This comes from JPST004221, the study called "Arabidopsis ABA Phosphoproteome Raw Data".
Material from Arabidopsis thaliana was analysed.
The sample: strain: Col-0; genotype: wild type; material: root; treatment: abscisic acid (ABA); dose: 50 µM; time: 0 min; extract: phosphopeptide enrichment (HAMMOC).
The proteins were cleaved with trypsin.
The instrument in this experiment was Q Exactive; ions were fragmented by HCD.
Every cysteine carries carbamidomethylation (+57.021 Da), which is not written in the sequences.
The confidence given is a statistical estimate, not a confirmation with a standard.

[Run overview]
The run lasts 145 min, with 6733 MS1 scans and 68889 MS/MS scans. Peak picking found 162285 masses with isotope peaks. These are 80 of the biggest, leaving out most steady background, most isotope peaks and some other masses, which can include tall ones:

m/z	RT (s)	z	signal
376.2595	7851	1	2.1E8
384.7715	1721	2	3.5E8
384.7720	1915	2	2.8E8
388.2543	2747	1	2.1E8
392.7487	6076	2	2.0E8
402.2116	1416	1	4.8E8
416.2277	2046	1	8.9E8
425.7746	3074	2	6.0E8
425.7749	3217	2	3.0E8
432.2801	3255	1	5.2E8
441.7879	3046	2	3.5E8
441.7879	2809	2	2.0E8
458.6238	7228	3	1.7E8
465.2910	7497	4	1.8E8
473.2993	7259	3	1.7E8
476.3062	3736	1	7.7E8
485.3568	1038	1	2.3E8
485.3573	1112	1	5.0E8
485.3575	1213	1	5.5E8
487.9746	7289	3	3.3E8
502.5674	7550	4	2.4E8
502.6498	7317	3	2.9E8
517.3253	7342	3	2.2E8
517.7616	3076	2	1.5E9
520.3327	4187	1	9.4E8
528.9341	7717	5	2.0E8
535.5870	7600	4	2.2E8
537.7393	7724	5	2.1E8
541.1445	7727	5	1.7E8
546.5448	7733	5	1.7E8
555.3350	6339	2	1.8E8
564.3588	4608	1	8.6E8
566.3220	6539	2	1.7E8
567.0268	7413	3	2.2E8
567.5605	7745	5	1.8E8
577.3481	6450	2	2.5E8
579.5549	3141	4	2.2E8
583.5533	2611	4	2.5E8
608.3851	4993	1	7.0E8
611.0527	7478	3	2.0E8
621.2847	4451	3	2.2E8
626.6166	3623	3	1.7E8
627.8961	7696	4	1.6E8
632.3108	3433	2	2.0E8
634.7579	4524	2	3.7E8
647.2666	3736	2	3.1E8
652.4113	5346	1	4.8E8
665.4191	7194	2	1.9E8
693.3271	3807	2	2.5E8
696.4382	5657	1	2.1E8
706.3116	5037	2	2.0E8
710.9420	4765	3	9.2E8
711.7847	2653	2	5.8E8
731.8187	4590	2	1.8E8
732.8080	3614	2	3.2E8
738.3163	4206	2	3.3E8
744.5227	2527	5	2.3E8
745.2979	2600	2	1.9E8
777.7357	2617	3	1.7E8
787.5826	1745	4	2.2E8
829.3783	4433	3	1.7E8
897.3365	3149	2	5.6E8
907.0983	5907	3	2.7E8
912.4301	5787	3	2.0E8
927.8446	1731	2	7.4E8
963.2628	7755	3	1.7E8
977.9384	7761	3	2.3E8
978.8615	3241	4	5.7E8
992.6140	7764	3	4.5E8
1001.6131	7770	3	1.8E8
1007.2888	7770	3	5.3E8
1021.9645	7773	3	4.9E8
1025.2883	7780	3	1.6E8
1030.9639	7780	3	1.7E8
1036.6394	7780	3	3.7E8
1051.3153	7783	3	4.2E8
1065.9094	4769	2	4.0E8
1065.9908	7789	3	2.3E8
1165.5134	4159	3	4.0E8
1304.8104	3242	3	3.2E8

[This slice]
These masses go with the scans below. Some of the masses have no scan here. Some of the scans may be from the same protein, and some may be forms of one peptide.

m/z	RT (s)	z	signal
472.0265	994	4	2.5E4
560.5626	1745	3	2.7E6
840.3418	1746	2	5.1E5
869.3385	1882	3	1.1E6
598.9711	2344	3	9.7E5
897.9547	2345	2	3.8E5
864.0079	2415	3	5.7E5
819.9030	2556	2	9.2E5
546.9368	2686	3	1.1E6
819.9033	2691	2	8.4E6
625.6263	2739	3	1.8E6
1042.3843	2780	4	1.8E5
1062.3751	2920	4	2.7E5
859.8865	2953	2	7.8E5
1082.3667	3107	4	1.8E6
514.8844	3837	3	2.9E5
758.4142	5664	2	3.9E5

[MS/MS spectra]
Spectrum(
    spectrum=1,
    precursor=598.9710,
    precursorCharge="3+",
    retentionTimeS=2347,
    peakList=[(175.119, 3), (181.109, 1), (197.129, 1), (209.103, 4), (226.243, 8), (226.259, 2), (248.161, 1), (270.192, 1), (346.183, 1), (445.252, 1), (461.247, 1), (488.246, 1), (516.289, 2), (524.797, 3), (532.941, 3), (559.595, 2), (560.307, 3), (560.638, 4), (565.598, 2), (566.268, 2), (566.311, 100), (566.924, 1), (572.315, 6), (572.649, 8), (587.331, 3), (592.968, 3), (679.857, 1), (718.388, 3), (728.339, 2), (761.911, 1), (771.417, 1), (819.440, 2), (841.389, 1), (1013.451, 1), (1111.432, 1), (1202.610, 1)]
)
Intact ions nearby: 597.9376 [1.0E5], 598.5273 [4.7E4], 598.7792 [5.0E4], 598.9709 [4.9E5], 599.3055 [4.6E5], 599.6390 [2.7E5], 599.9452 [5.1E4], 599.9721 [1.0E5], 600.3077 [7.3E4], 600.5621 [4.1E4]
Sequence: RLS[Phospho]RPGSGSVSGLASQR, probability 85%
Protein: Phosphatidylserine decarboxylase proenzyme 2 (PSD2, A0A7G2F3P2)
Peak labels:
y1 175.119
y4 461.247
y7 718.388
y13 1202.610
y14++ 679.857
b2 270.192
b4-H3PO4++ 248.161
b16-H3PO4++ 761.911
parent-H3PO4+++ 566.311
parent-H2O+++ 592.968

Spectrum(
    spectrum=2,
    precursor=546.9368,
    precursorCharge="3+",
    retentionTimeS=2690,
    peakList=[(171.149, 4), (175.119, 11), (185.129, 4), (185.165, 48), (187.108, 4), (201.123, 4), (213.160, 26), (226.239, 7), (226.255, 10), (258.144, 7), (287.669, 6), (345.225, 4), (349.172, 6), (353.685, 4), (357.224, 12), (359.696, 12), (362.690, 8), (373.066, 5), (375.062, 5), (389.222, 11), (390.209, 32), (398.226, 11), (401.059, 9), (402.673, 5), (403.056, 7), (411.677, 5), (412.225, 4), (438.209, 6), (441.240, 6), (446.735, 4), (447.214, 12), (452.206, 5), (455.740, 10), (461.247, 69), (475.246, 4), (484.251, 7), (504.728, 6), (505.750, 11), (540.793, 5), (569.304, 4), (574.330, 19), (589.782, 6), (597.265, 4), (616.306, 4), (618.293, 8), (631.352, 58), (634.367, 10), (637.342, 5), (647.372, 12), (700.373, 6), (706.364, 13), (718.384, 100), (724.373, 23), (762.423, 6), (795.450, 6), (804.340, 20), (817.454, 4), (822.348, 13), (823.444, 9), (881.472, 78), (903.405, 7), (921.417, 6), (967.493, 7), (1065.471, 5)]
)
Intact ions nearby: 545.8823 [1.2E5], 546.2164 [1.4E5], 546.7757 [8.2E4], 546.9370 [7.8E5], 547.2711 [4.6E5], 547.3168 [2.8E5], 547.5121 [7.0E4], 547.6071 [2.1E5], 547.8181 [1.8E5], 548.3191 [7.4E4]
Against scan 1, this peptide measures about 156.10 Da lighter. The peaks in common include scan 1's y1, y4 and y7.
Sequence: LSRPGS[Phospho]GSVSGLASQR, probability 95%
Protein: Phosphatidylserine decarboxylase proenzyme 2 (PSD2, A0A7G2F3P2)
Peak labels:
y1 175.119
y3 390.209
y4 461.247
y5 574.330
y5++ 287.669
y6 631.352
y7 718.384
y7++ 359.696
y8 817.454
b2 201.123
b3 357.224
b8 822.348
b8++ 411.677
b9 921.417
b10++ 504.728
b11 1065.471
b12++ 589.782
y7-H2O 700.373
b7-H3PO4 637.342
b8-H3PO4 724.373
b8-H2O 804.340
b8-H3PO4++ 362.690
b8-H2O++ 402.673
b9-H3PO4 823.444
b9-H2O 903.405
b9-H3PO4++ 412.225
b9-H2O++ 452.206
b10-H3PO4++ 455.740
b11-H3PO4 967.493
b11-H3PO4++ 484.251
b12-H3PO4++ 540.793
int(LA) 185.129
int(SV) 187.108
int(SGL) 258.144

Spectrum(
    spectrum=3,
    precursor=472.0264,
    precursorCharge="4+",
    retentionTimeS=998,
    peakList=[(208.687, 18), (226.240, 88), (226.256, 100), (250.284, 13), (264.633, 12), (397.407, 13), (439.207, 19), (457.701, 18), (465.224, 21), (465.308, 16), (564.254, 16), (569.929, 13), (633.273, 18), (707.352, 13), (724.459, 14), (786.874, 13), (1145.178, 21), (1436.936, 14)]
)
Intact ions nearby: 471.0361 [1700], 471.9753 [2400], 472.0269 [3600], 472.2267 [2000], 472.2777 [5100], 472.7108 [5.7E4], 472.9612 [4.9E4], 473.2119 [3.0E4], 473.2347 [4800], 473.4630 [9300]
Sequence: no confident match

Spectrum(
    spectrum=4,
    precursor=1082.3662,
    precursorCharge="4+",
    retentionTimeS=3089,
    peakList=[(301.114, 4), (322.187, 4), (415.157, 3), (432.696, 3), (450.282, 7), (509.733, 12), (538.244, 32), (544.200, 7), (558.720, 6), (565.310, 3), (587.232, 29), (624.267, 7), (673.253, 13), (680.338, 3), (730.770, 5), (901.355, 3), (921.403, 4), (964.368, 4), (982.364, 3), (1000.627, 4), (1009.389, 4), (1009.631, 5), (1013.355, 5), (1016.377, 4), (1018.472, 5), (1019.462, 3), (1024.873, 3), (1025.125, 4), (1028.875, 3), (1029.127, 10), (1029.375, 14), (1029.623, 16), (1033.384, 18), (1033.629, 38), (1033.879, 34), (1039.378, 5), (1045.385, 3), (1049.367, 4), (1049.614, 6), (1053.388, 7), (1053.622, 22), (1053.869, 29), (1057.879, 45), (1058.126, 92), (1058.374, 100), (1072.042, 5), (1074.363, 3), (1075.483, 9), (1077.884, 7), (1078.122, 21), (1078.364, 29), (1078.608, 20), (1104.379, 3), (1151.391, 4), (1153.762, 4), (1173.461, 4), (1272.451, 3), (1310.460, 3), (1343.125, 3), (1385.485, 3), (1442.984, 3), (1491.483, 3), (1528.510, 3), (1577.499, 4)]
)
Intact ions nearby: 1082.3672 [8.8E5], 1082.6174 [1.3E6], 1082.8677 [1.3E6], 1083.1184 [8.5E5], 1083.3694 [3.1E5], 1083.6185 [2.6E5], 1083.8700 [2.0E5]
Sequence: DGQNEELDDGNHERGS[Phospho]ES[Phospho]GDGDDYDDGDGPGS[Phospho]DDDKFR, probability 75%
Protein: hypothetical protein (AT9943_LOCUS8925, A0A7G2EIJ2), if the peptide is right
Peak labels:
y2 322.187
y3 450.282
y4 565.310
y5 680.338
y9++ 558.720
y10 1173.461
y10++ 587.232
y13++ 730.770
y18++ 1013.355
y36+++ 1385.485
b3 301.114
b4 415.157
b5 544.200
b8 901.355
b9 1016.377
b20++ 1151.391
b26++ 1491.483
b28++ 1577.499
y7-H3PO4++ 432.696
y8-H3PO4 921.403
y9-H3PO4 1018.472
y9-H3PO4++ 509.733
y10-H3PO4 1075.483
y10-H3PO4++ 538.244
y12-H3PO4++ 624.267
y18-H3PO4++ 964.368
b28-H3PO4++ 1528.510
parent-H3PO4++++ 1057.879
parent-NH3++++ 1078.122
parent-H3PO4++++ 13C 1058.126
parent-H3PO4++++ 13C2 1058.374
parent-NH3++++ 13C 1078.364
parent-NH3++++ 13C2 1078.608

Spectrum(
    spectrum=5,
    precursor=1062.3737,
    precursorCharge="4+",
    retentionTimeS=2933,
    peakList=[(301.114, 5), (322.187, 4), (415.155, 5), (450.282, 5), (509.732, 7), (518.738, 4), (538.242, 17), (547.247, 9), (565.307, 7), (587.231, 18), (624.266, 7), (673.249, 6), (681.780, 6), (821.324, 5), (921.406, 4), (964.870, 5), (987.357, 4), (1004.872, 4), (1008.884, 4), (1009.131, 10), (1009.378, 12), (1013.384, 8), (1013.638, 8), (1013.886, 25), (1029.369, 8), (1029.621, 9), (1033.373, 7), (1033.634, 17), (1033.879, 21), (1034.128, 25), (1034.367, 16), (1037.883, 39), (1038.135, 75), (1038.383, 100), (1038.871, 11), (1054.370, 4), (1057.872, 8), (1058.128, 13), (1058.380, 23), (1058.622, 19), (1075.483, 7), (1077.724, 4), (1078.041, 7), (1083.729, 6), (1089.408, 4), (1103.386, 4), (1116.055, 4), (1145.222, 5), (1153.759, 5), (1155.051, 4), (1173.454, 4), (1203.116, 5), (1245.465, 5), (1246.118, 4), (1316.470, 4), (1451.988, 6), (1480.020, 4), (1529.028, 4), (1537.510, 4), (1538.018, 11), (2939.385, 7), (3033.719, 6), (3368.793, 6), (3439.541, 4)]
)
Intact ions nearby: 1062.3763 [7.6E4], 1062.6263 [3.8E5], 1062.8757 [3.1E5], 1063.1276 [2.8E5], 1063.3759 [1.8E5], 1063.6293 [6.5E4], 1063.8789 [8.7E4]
Sequence: DGQNEELDDGNHERGS[Phospho]ESGDGDDYDDGDGPGS[Phospho]DDDKFR, probability 30% / DGQNEELDDGNHERGSES[Phospho]GDGDDYDDGDGPGS[Phospho]DDDKFR, probability 30% / DGQNEELDDGNHERGSESGDGDDY[Phospho]DDGDGPGS[Phospho]DDDKFR, probability 25%
Protein: hypothetical protein (AT9943_LOCUS8925, A0A7G2EIJ2)
Peak labels (top candidate):
y2 322.187
y3 450.282
y4 565.307
y10 1173.454
y10++ 587.231
y29+++ 1077.724
y30+++ 1116.055
b3 301.114
b4 415.155
b6 673.249
b27++ 1480.020
b28++ 1537.510
y8-H3PO4 921.406
y9-H3PO4++ 509.732
y10-H3PO4 1075.483
y10-H3PO4++ 538.242
y12-H3PO4++ 624.266
y13-H3PO4++ 681.780
b28-NH3++ 1529.028
parent-H3PO4++++ 1037.883
parent-H2O++++ 1057.872
parent-NH3++++ 1058.128
parent-H3PO4++++ 13C 1038.135
parent-H3PO4++++ 13C2 1038.383
parent-NH3++++ 13C 1058.380
parent-NH3++++ 13C2 1058.622
b28++ 13C 1538.018

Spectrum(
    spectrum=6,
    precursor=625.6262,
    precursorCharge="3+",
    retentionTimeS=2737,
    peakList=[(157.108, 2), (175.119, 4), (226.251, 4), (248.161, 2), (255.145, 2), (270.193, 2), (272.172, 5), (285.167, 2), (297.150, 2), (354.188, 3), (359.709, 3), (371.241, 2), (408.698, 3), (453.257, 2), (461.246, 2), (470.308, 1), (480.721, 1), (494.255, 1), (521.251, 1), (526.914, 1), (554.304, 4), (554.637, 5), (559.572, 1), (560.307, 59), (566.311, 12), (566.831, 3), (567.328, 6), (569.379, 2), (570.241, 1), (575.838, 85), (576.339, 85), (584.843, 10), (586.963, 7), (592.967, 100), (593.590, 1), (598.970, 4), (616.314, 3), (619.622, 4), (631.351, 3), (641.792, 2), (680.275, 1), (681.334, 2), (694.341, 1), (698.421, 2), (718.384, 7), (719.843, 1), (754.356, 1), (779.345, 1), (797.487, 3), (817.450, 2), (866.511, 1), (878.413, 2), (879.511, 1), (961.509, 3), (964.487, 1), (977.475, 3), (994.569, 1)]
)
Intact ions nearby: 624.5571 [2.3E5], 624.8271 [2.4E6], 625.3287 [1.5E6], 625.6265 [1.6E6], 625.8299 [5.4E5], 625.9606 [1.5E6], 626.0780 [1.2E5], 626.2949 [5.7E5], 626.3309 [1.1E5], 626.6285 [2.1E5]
Compared with scan 1, the neutral mass is about 79.97 Da heavier. Recurring here: scan 1's b2, y1, y4 and y7. Moved by the same mass, divided by the ion's charge: that scan's y14++ to 719.843.
Sequence: RLS[Phospho]RPGS[Phospho]GSVSGLASQR, probability 95%
Protein: Phosphatidylserine decarboxylase proenzyme 2 (PSD2, A0A7G2F3P2)
Peak labels:
y1 175.119
y4 461.246
y6 631.351
y7 718.384
y8 817.450
y10 961.509
y13++ 641.792
y14++ 719.843
b2 270.193
b4++ 297.150
y1-H2O 157.108
y2-H2O 285.167
y15-H3PO4++ 754.356
b4-H3PO4++ 248.161
b7-H3PO4++ 408.698
b9-H3PO4++ 480.721
b10-H2O++ 570.241
b14-H3PO4++ 694.341
parent-H3PO4+++ 592.967
parent-H2O+++ 619.622

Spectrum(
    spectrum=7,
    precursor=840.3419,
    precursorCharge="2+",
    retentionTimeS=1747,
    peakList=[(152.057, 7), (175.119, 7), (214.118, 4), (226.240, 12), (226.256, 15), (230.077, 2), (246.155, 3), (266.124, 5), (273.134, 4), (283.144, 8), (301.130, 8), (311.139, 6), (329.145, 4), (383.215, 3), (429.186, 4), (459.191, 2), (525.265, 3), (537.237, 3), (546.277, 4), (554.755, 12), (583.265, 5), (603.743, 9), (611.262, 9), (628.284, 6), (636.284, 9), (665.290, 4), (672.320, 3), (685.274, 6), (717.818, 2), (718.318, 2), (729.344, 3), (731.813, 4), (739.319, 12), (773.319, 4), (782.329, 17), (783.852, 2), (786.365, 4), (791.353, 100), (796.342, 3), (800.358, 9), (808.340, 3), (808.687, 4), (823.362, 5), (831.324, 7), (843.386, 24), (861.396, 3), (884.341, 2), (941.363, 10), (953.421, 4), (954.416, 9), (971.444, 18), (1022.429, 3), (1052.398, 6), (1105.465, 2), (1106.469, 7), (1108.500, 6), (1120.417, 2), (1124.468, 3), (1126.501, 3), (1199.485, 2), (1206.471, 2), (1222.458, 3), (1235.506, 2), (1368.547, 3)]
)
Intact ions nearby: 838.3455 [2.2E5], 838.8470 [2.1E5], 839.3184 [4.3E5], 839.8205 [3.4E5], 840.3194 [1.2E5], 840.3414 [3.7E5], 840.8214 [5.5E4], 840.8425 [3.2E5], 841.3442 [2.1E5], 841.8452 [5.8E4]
Sequence: FYYHQGGGGS[Phospho]YHAR, probability 99%
Protein: hypothetical protein (AT9943_LOCUS8925, A0A7G2EIJ2)
Peak labels:
y1 175.119
y2 246.155
y3 383.215
y4 546.277
y8 884.341
y9 941.363
y11 1206.471
y11++ 603.743
y12++ 685.274
b2 311.139
b4 611.262
b5 739.319
b6 796.342
y6-H3PO4 672.320
y7-H3PO4 729.344
y8-H3PO4 786.365
y9-H3PO4 843.386
y10-H3PO4 971.444
y10-NH3 1052.398
y11-H3PO4 1108.500
y11-H3PO4++ 554.755
y12-H3PO4++ 636.284
y13-H3PO4++ 717.818
b11-H3PO4 1199.485
a2 283.144
a4 583.265
parent-H3PO4++ 791.353
int(HQ) 266.124
int(YH-CO) 273.134
int(YH) 301.130
int(YHQ) 429.186
y13-H3PO4++ 13C 718.318

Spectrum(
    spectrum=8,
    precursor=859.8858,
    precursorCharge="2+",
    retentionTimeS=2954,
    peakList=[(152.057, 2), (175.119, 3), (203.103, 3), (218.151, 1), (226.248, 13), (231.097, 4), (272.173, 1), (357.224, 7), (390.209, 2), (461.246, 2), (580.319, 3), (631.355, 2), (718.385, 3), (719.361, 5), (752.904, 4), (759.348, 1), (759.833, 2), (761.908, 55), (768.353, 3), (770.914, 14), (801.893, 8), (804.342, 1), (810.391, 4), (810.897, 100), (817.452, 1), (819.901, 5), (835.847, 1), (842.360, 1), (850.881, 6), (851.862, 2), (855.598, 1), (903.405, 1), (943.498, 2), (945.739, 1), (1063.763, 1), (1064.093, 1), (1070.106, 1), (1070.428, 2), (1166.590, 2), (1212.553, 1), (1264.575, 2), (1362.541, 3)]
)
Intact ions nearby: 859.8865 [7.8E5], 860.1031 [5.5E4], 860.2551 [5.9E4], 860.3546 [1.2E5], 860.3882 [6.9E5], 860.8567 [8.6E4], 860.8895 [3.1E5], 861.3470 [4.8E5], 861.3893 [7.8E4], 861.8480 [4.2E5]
Compared with scan 2, the neutral mass is about 79.97 Da heavier. Shared peaks include that scan's b3, y1, y3, y4, y6, y7 and y8.
Sequence: LSRPGS[Phospho]GS[Phospho]VSGLASQR, probability 99%
Protein: Phosphatidylserine decarboxylase proenzyme 2 (PSD2, A0A7G2F3P2)
Peak labels:
y1 175.119
y3 390.209
y4 461.246
y6 631.355
y7 718.385
y8 817.452
y13 1362.541
y14++ 759.833
b3 357.224
y10-H3PO4 943.498
y13-H3PO4 1264.575
b6-H3PO4 580.319
b8-H3PO4 804.342
b9-H3PO4 903.405
parent-H3PO4++ 810.897
parent-H2O++ 850.881

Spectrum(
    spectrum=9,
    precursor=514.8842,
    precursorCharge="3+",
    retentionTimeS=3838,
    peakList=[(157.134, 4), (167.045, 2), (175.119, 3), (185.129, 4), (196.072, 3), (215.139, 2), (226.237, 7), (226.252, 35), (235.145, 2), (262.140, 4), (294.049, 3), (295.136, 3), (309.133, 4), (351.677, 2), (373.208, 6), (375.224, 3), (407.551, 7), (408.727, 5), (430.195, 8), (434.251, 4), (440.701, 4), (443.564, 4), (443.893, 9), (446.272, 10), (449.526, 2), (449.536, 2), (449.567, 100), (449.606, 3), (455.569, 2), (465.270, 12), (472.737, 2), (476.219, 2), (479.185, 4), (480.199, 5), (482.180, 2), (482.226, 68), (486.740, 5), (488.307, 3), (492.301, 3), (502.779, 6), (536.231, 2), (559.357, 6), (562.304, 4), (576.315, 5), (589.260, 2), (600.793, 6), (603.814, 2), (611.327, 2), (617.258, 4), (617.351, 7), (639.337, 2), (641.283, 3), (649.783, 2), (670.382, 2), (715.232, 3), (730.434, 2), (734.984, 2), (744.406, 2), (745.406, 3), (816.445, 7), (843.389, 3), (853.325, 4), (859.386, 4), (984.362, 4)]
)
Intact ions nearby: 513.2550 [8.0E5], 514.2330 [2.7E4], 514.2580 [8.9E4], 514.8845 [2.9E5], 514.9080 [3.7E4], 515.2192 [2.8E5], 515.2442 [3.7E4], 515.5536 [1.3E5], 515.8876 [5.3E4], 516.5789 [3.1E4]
Sequence: S[Phospho]GS[Phospho]FHHLEIIDK, probability 99%
Protein: non-specific serine/threonine protein kinase (F25P12.84, Q9FXC2)
Peak labels:
y2 262.140
y3 375.224
y4 488.307
y5 617.351
y6 730.434
y7++ 434.251
y8++ 502.779
y9++ 576.315
y11-H3PO4++ 639.337
b3-H3PO4 294.049
b6-H3PO4 715.232
b8-H3PO4++ 479.185
b11-H3PO4++ 649.783
parent-H3PO4+++ 482.226

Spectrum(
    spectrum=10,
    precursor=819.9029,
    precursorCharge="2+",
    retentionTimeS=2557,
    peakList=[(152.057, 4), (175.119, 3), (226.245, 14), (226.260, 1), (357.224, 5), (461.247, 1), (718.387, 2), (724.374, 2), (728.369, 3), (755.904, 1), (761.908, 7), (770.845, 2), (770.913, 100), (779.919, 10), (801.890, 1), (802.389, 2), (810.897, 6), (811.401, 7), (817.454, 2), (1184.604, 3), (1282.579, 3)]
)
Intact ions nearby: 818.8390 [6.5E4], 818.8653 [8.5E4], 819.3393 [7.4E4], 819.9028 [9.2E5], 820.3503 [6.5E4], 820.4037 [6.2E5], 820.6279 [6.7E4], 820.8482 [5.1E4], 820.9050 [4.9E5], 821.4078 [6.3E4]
Sequence: LSRPGSGS[Phospho]VSGLASQR, probability 50% / LSRPGS[Phospho]GSVSGLASQR, probability 40%
Protein: Phosphatidylserine decarboxylase proenzyme 2 (PSD2, A0A7G2F3P2)
Peak labels (top candidate):
y1 175.119
y4 461.247
y7 718.387
y8 817.454
y13 1282.579
b3 357.224
y13-H3PO4 1184.604
b8-H3PO4 724.374
parent-H3PO4++ 770.913
parent-H2O++ 810.897
parent-H2O++ 13C 811.401

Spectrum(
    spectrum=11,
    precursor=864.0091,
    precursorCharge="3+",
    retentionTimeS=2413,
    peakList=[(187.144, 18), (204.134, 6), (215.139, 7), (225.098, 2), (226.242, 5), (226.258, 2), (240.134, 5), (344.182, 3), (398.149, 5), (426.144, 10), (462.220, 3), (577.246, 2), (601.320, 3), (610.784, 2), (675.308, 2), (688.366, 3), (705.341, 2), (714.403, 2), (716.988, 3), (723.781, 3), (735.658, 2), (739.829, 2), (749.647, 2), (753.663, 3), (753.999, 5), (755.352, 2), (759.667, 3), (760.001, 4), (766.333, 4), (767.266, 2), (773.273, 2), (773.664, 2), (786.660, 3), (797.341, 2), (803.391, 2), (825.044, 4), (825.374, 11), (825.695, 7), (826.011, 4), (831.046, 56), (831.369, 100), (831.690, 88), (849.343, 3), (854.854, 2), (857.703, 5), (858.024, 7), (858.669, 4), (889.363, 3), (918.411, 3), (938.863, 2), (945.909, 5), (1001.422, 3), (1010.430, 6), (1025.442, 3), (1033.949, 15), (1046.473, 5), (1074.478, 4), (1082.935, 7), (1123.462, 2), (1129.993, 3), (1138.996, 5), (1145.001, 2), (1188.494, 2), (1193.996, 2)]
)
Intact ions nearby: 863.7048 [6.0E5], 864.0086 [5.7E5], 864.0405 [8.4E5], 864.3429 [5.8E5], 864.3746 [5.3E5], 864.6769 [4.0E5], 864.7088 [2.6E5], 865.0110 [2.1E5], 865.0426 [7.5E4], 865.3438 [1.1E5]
Sequence: [Acetyl]-MDHPEDESHS[Phospho]EKQDDEEALAR, probability 80% / [Acetyl]-MDHPEDES[Phospho]HSEKQDDEEALAR, probability 5%
Protein: hypothetical protein (AT9943_LOCUS8925, A0A7G2EIJ2)
Peak labels (top candidate):
y6 688.366
y7 803.391
y8 918.411
y9 1046.473
y18++ 1082.935
b3 426.144
b6 767.266
y13-H3PO4++ 755.352
y18-H3PO4++ 1033.949
b12-H3PO4++ 723.781
a3 398.149

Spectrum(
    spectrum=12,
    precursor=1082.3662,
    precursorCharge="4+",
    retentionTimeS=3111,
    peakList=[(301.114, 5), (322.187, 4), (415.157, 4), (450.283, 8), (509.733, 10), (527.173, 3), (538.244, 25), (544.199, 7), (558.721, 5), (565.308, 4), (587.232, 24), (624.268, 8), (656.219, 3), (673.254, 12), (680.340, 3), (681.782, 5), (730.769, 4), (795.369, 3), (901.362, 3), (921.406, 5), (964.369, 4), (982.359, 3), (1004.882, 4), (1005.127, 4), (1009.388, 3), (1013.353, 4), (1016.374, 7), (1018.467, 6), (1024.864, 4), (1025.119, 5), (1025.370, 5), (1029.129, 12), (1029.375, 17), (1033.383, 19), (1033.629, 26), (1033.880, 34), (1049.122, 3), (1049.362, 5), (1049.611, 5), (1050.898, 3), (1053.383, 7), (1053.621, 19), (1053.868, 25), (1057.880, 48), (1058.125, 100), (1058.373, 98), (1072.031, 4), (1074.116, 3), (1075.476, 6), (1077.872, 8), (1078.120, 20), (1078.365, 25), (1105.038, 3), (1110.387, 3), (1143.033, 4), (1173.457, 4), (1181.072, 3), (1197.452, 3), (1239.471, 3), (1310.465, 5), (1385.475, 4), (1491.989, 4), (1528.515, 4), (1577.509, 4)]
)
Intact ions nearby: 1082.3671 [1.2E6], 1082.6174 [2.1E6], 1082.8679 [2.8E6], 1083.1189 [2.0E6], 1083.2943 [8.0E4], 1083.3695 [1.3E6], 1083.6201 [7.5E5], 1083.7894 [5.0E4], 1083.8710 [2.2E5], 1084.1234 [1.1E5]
Sequence: DGQNEELDDGNHERGS[Phospho]ES[Phospho]GDGDDYDDGDGPGS[Phospho]DDDKFR, probability 65%
Protein: hypothetical protein (AT9943_LOCUS8925, A0A7G2EIJ2), if the peptide is right
Peak labels:
y2 322.187
y3 450.283
y4 565.308
y5 680.340
y6 795.369
y9++ 558.721
y10 1173.457
y10++ 587.232
y13++ 730.769
y18++ 1013.353
y36+++ 1385.475
b3 301.114
b4 415.157
b5 544.199
b8 901.362
b9 1016.374
b28++ 1577.509
y8-H3PO4 921.406
y9-H3PO4 1018.467
y9-H3PO4++ 509.733
y10-H3PO4 1075.476
y10-H3PO4++ 538.244
y12-H3PO4++ 624.268
y13-H3PO4++ 681.782
y18-H3PO4++ 964.369
b5-NH3 527.173
b6-NH3 656.219
b28-H3PO4++ 1528.515
parent-H3PO4++++ 1057.880
parent-H2O++++ 1077.872
parent-NH3++++ 1078.120
parent-H3PO4++++ 13C 1058.125
parent-H3PO4++++ 13C2 1058.373
parent-NH3++++ 13C 1078.365

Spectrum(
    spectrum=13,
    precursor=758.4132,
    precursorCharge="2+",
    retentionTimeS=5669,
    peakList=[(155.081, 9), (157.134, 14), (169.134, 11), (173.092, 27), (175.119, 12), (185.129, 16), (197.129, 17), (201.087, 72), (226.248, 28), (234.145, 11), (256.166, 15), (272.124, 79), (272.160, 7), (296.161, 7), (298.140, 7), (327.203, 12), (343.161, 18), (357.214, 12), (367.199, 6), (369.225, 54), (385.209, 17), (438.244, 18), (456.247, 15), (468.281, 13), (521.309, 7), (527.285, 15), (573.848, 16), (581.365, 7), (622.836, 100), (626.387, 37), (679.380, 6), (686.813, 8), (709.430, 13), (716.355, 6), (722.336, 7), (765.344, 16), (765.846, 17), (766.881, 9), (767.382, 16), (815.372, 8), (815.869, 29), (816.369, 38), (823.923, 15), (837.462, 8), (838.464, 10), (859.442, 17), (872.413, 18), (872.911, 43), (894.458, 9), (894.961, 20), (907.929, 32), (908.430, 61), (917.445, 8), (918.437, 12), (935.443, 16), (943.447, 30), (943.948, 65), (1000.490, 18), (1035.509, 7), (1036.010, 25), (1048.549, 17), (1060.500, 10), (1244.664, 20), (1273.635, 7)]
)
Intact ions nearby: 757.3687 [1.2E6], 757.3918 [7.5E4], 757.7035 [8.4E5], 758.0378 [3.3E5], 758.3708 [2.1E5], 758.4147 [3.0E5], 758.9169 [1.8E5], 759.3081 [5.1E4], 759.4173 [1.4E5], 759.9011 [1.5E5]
Sequence: TGLPVIQT[Phospho]PPVVSK, probability 99%
Protein: non-specific serine/threonine protein kinase (F25P12.84, Q9FXC2)
Peak labels:
y2 234.145
y6 626.387
y9 1048.549
y11 1244.664
y11++ 622.836
y12++ 679.380
b3 272.160
b5 468.281
b6 581.365
b7 709.430
y8-H2O 917.445
y8-NH3 918.437
y11-H3PO4++ 573.848

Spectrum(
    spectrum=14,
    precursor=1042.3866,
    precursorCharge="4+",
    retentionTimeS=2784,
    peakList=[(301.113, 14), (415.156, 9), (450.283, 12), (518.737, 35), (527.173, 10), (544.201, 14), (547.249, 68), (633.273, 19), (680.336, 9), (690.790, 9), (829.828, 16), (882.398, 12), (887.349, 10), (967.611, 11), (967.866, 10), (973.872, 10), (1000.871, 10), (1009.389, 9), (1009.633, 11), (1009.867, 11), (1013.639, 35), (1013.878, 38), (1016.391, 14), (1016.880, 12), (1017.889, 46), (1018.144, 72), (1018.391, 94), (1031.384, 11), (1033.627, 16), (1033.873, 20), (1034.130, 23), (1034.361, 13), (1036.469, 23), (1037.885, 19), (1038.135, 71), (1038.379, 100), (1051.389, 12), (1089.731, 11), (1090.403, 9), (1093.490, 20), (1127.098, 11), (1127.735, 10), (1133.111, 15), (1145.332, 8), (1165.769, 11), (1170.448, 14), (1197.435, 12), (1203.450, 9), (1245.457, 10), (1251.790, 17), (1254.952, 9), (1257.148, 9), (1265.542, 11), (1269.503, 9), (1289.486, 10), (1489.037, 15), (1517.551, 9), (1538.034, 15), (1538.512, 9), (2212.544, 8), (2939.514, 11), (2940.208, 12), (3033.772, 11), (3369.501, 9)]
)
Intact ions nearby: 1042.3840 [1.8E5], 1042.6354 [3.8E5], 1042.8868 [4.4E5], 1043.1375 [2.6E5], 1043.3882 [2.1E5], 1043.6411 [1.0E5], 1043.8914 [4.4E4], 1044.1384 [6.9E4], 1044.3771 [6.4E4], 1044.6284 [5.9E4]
Sequence: DGQNEELDDGNHERGS[Phospho]ESGDGDDYDDGDGPGSDDDKFR, probability 45% / DGQNEELDDGNHERGSES[Phospho]GDGDDYDDGDGPGSDDDKFR, probability 45%
Protein: hypothetical protein (AT9943_LOCUS8925, A0A7G2EIJ2)
Peak labels (top candidate):
y3 450.283
y5 680.336
y7 882.398
y9 1036.469
y9++ 518.737
y10 1093.490
y10++ 547.249
y12 1265.542
y12++ 633.273
y13++ 690.790
y15++ 829.828
y16++ 887.349
y31+++ 1127.735
y35+++ 1289.486
b3 301.113
b4 415.156
b5 544.201
b9 1016.391
b22++ 1197.435
b23++ 1254.952
b5-NH3 527.173
b18-NH3++ 1016.880
parent-H3PO4++++ 1017.889
parent-H2O++++ 1037.885
parent-NH3++++ 1038.135
parent-H3PO4++++ 13C 1018.144
parent-H3PO4++++ 13C2 1018.391
parent-NH3++++ 13C 1038.379

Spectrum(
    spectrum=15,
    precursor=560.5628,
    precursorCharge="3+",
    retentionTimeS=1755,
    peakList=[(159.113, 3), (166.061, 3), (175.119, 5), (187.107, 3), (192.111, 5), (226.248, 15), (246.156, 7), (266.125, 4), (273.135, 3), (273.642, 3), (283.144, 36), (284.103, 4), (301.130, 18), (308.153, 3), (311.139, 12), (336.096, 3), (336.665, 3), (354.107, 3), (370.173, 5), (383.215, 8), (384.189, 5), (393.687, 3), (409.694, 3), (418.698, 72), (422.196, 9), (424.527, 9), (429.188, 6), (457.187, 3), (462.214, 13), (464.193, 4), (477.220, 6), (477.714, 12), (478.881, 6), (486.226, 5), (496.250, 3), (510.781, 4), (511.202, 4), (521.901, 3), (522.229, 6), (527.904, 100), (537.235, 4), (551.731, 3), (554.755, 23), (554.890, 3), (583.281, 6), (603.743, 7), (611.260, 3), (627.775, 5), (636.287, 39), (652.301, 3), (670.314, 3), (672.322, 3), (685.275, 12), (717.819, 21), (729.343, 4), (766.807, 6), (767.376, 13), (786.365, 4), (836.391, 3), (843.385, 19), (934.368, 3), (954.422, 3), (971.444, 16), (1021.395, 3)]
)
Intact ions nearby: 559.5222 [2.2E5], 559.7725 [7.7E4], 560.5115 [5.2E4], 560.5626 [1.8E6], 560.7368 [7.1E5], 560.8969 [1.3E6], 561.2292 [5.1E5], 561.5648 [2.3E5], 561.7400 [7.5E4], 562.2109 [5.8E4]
The same neutral mass as scan 7, in a different charge state and at about the same time. Recurring here: that scan's b2, b4, y1, y2, y3, y11++ and y12++.
Sequence: FYYHQGGGGS[Phospho]YHAR, probability 99%
Protein: hypothetical protein (AT9943_LOCUS8925, A0A7G2EIJ2)
Peak labels:
y1 175.119
y2 246.156
y3 383.215
y3++ 192.111
y4++ 273.642
y11++ 603.743
y12++ 685.275
y12+++ 457.187
y13++ 766.807
b2 311.139
b4 611.260
y5-H3PO4++ 308.153
y6-H3PO4 672.322
y6-H3PO4++ 336.665
y7-H3PO4 729.343
y8-H3PO4 786.365
y8-H3PO4++ 393.687
y9-H3PO4 843.385
y9-H3PO4++ 422.196
y10-H3PO4 971.444
y10-H3PO4++ 486.226
y11-H3PO4++ 554.755
y12-H3PO4++ 636.287
y13-H3PO4++ 717.819
a2 283.144
parent-H3PO4+++ 527.904
parent-NH3+++ 554.890
int(HQ) 266.125
int(YH-CO) 273.135
int(YH) 301.130
int(YHQ) 429.188
int(YYH) 464.193

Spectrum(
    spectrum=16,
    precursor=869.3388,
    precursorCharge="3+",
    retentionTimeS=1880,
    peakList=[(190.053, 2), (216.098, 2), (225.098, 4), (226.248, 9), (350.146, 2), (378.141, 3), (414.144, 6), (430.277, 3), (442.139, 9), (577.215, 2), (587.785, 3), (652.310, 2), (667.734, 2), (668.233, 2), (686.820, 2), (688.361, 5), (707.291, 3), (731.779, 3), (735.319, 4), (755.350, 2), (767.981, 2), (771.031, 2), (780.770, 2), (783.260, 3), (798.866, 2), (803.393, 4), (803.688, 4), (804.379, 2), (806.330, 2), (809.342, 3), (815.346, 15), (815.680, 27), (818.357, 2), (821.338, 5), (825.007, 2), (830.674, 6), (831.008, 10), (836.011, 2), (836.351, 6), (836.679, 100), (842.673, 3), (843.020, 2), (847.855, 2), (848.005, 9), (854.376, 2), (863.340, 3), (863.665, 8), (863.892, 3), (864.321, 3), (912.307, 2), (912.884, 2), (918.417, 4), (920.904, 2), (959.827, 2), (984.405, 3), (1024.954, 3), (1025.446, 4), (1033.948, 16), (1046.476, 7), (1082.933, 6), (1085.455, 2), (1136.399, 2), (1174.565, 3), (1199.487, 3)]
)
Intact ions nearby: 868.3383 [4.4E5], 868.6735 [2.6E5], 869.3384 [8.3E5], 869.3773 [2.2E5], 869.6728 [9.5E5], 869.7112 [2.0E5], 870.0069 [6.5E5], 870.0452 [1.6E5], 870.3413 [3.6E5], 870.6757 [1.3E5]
Sequence: [Acetyl]-M[Oxidation]DHPEDESHS[Phospho]EKQDDEEALAR, probability 98%
Protein: hypothetical protein (AT9943_LOCUS8925, A0A7G2EIJ2)
Peak labels:
y4 430.277
y6 688.361
y7 803.393
y8 918.417
y9 1046.476
y10 1174.565
y10++ 587.785
y11++ 652.310
y14++ 847.855
y18++ 1082.933
y19+++ 767.981
b1 190.053
b3 442.139
b5 668.233
b6 783.260
b7 912.307
b9 1136.399
b12++ 780.770
b15++ 959.827
y12-H3PO4++ 686.820
y13-H3PO4++ 755.350
y14-H3PO4++ 798.866
y16-H3PO4++ 920.904
y18-H3PO4++ 1033.948
b3-CH4SO 378.141
b11-H3PO4++ 667.734
b12-H3PO4++ 731.779
a3 414.144
parent-H3PO4+++ 836.679
parent-CH4SO+++ 848.005
parent-H2O+++ 863.340
parent-NH3+++ 863.665
int(SH) 225.098
int(DHP) 350.146

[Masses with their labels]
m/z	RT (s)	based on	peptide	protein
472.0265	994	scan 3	not assigned	-
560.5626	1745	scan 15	FYYHQGGGGS[Phospho]YHAR	hypothetical protein (A0A7G2EIJ2)
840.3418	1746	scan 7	FYYHQGGGGS[Phospho]YHAR	hypothetical protein (A0A7G2EIJ2)
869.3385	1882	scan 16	[Acetyl]-M[Oxidation]DHPEDESHS[Phospho]EKQDDEEALAR	hypothetical protein (A0A7G2EIJ2)
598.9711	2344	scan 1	RLS[Phospho]RPGSGSVSGLASQR	PSD2
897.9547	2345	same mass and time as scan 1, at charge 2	RLS[Phospho]RPGSGSVSGLASQR	PSD2
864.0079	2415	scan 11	[Acetyl]-MDHPEDESHS[Phospho]EKQDDEEALAR (site uncertain)	hypothetical protein (A0A7G2EIJ2)
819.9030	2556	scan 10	LSRPGSGS[Phospho]VSGLASQR (site uncertain)	PSD2
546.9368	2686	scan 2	LSRPGS[Phospho]GSVSGLASQR	PSD2
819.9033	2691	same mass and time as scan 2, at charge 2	LSRPGS[Phospho]GSVSGLASQR	PSD2
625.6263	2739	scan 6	RLS[Phospho]RPGS[Phospho]GSVSGLASQR	PSD2
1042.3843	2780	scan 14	DGQNEELDDGNHERGS[Phospho]ESGDGDDYDDGDGPGSDDDKFR (site uncertain)	hypothetical protein (A0A7G2EIJ2)
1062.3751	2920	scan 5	DGQNEELDDGNHERGS[Phospho]ESGDGDDYDDGDGPGS[Phospho]DDDKFR (site uncertain)	hypothetical protein (A0A7G2EIJ2)
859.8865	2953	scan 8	LSRPGS[Phospho]GS[Phospho]VSGLASQR	PSD2
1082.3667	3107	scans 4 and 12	DGQNEELDDGNHERGS[Phospho]ES[Phospho]GDGDDYDDGDGPGS[Phospho]DDDKFR (uncertain)	hypothetical protein (A0A7G2EIJ2), if the peptide is right
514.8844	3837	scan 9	S[Phospho]GS[Phospho]FHHLEIIDK	F25P12.84
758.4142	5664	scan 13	TGLPVIQT[Phospho]PPVVSK	F25P12.84

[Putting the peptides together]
- Scans 1, 2, 6, 8 and 10: 2 peptides of Phosphatidylserine decarboxylase proenzyme 2 (PSD2, A0A7G2F3P2). These scans cover residues 1244-1260 of its 2192 residues.
- Scans 5, 7, 11, 14, 15 and 16: 3 peptides of hypothetical protein (AT9943_LOCUS8925, A0A7G2EIJ2). These scans cover residues 1-21, 954-991 and 1166-1179 of its 1181 residues. Scans 4 and 12 may belong here too.
- Scans 9 and 13: 2 peptides of non-specific serine/threonine protein kinase (F25P12.84, Q9FXC2). These scans cover residues 54-67 and 119-130 of its 495 residues.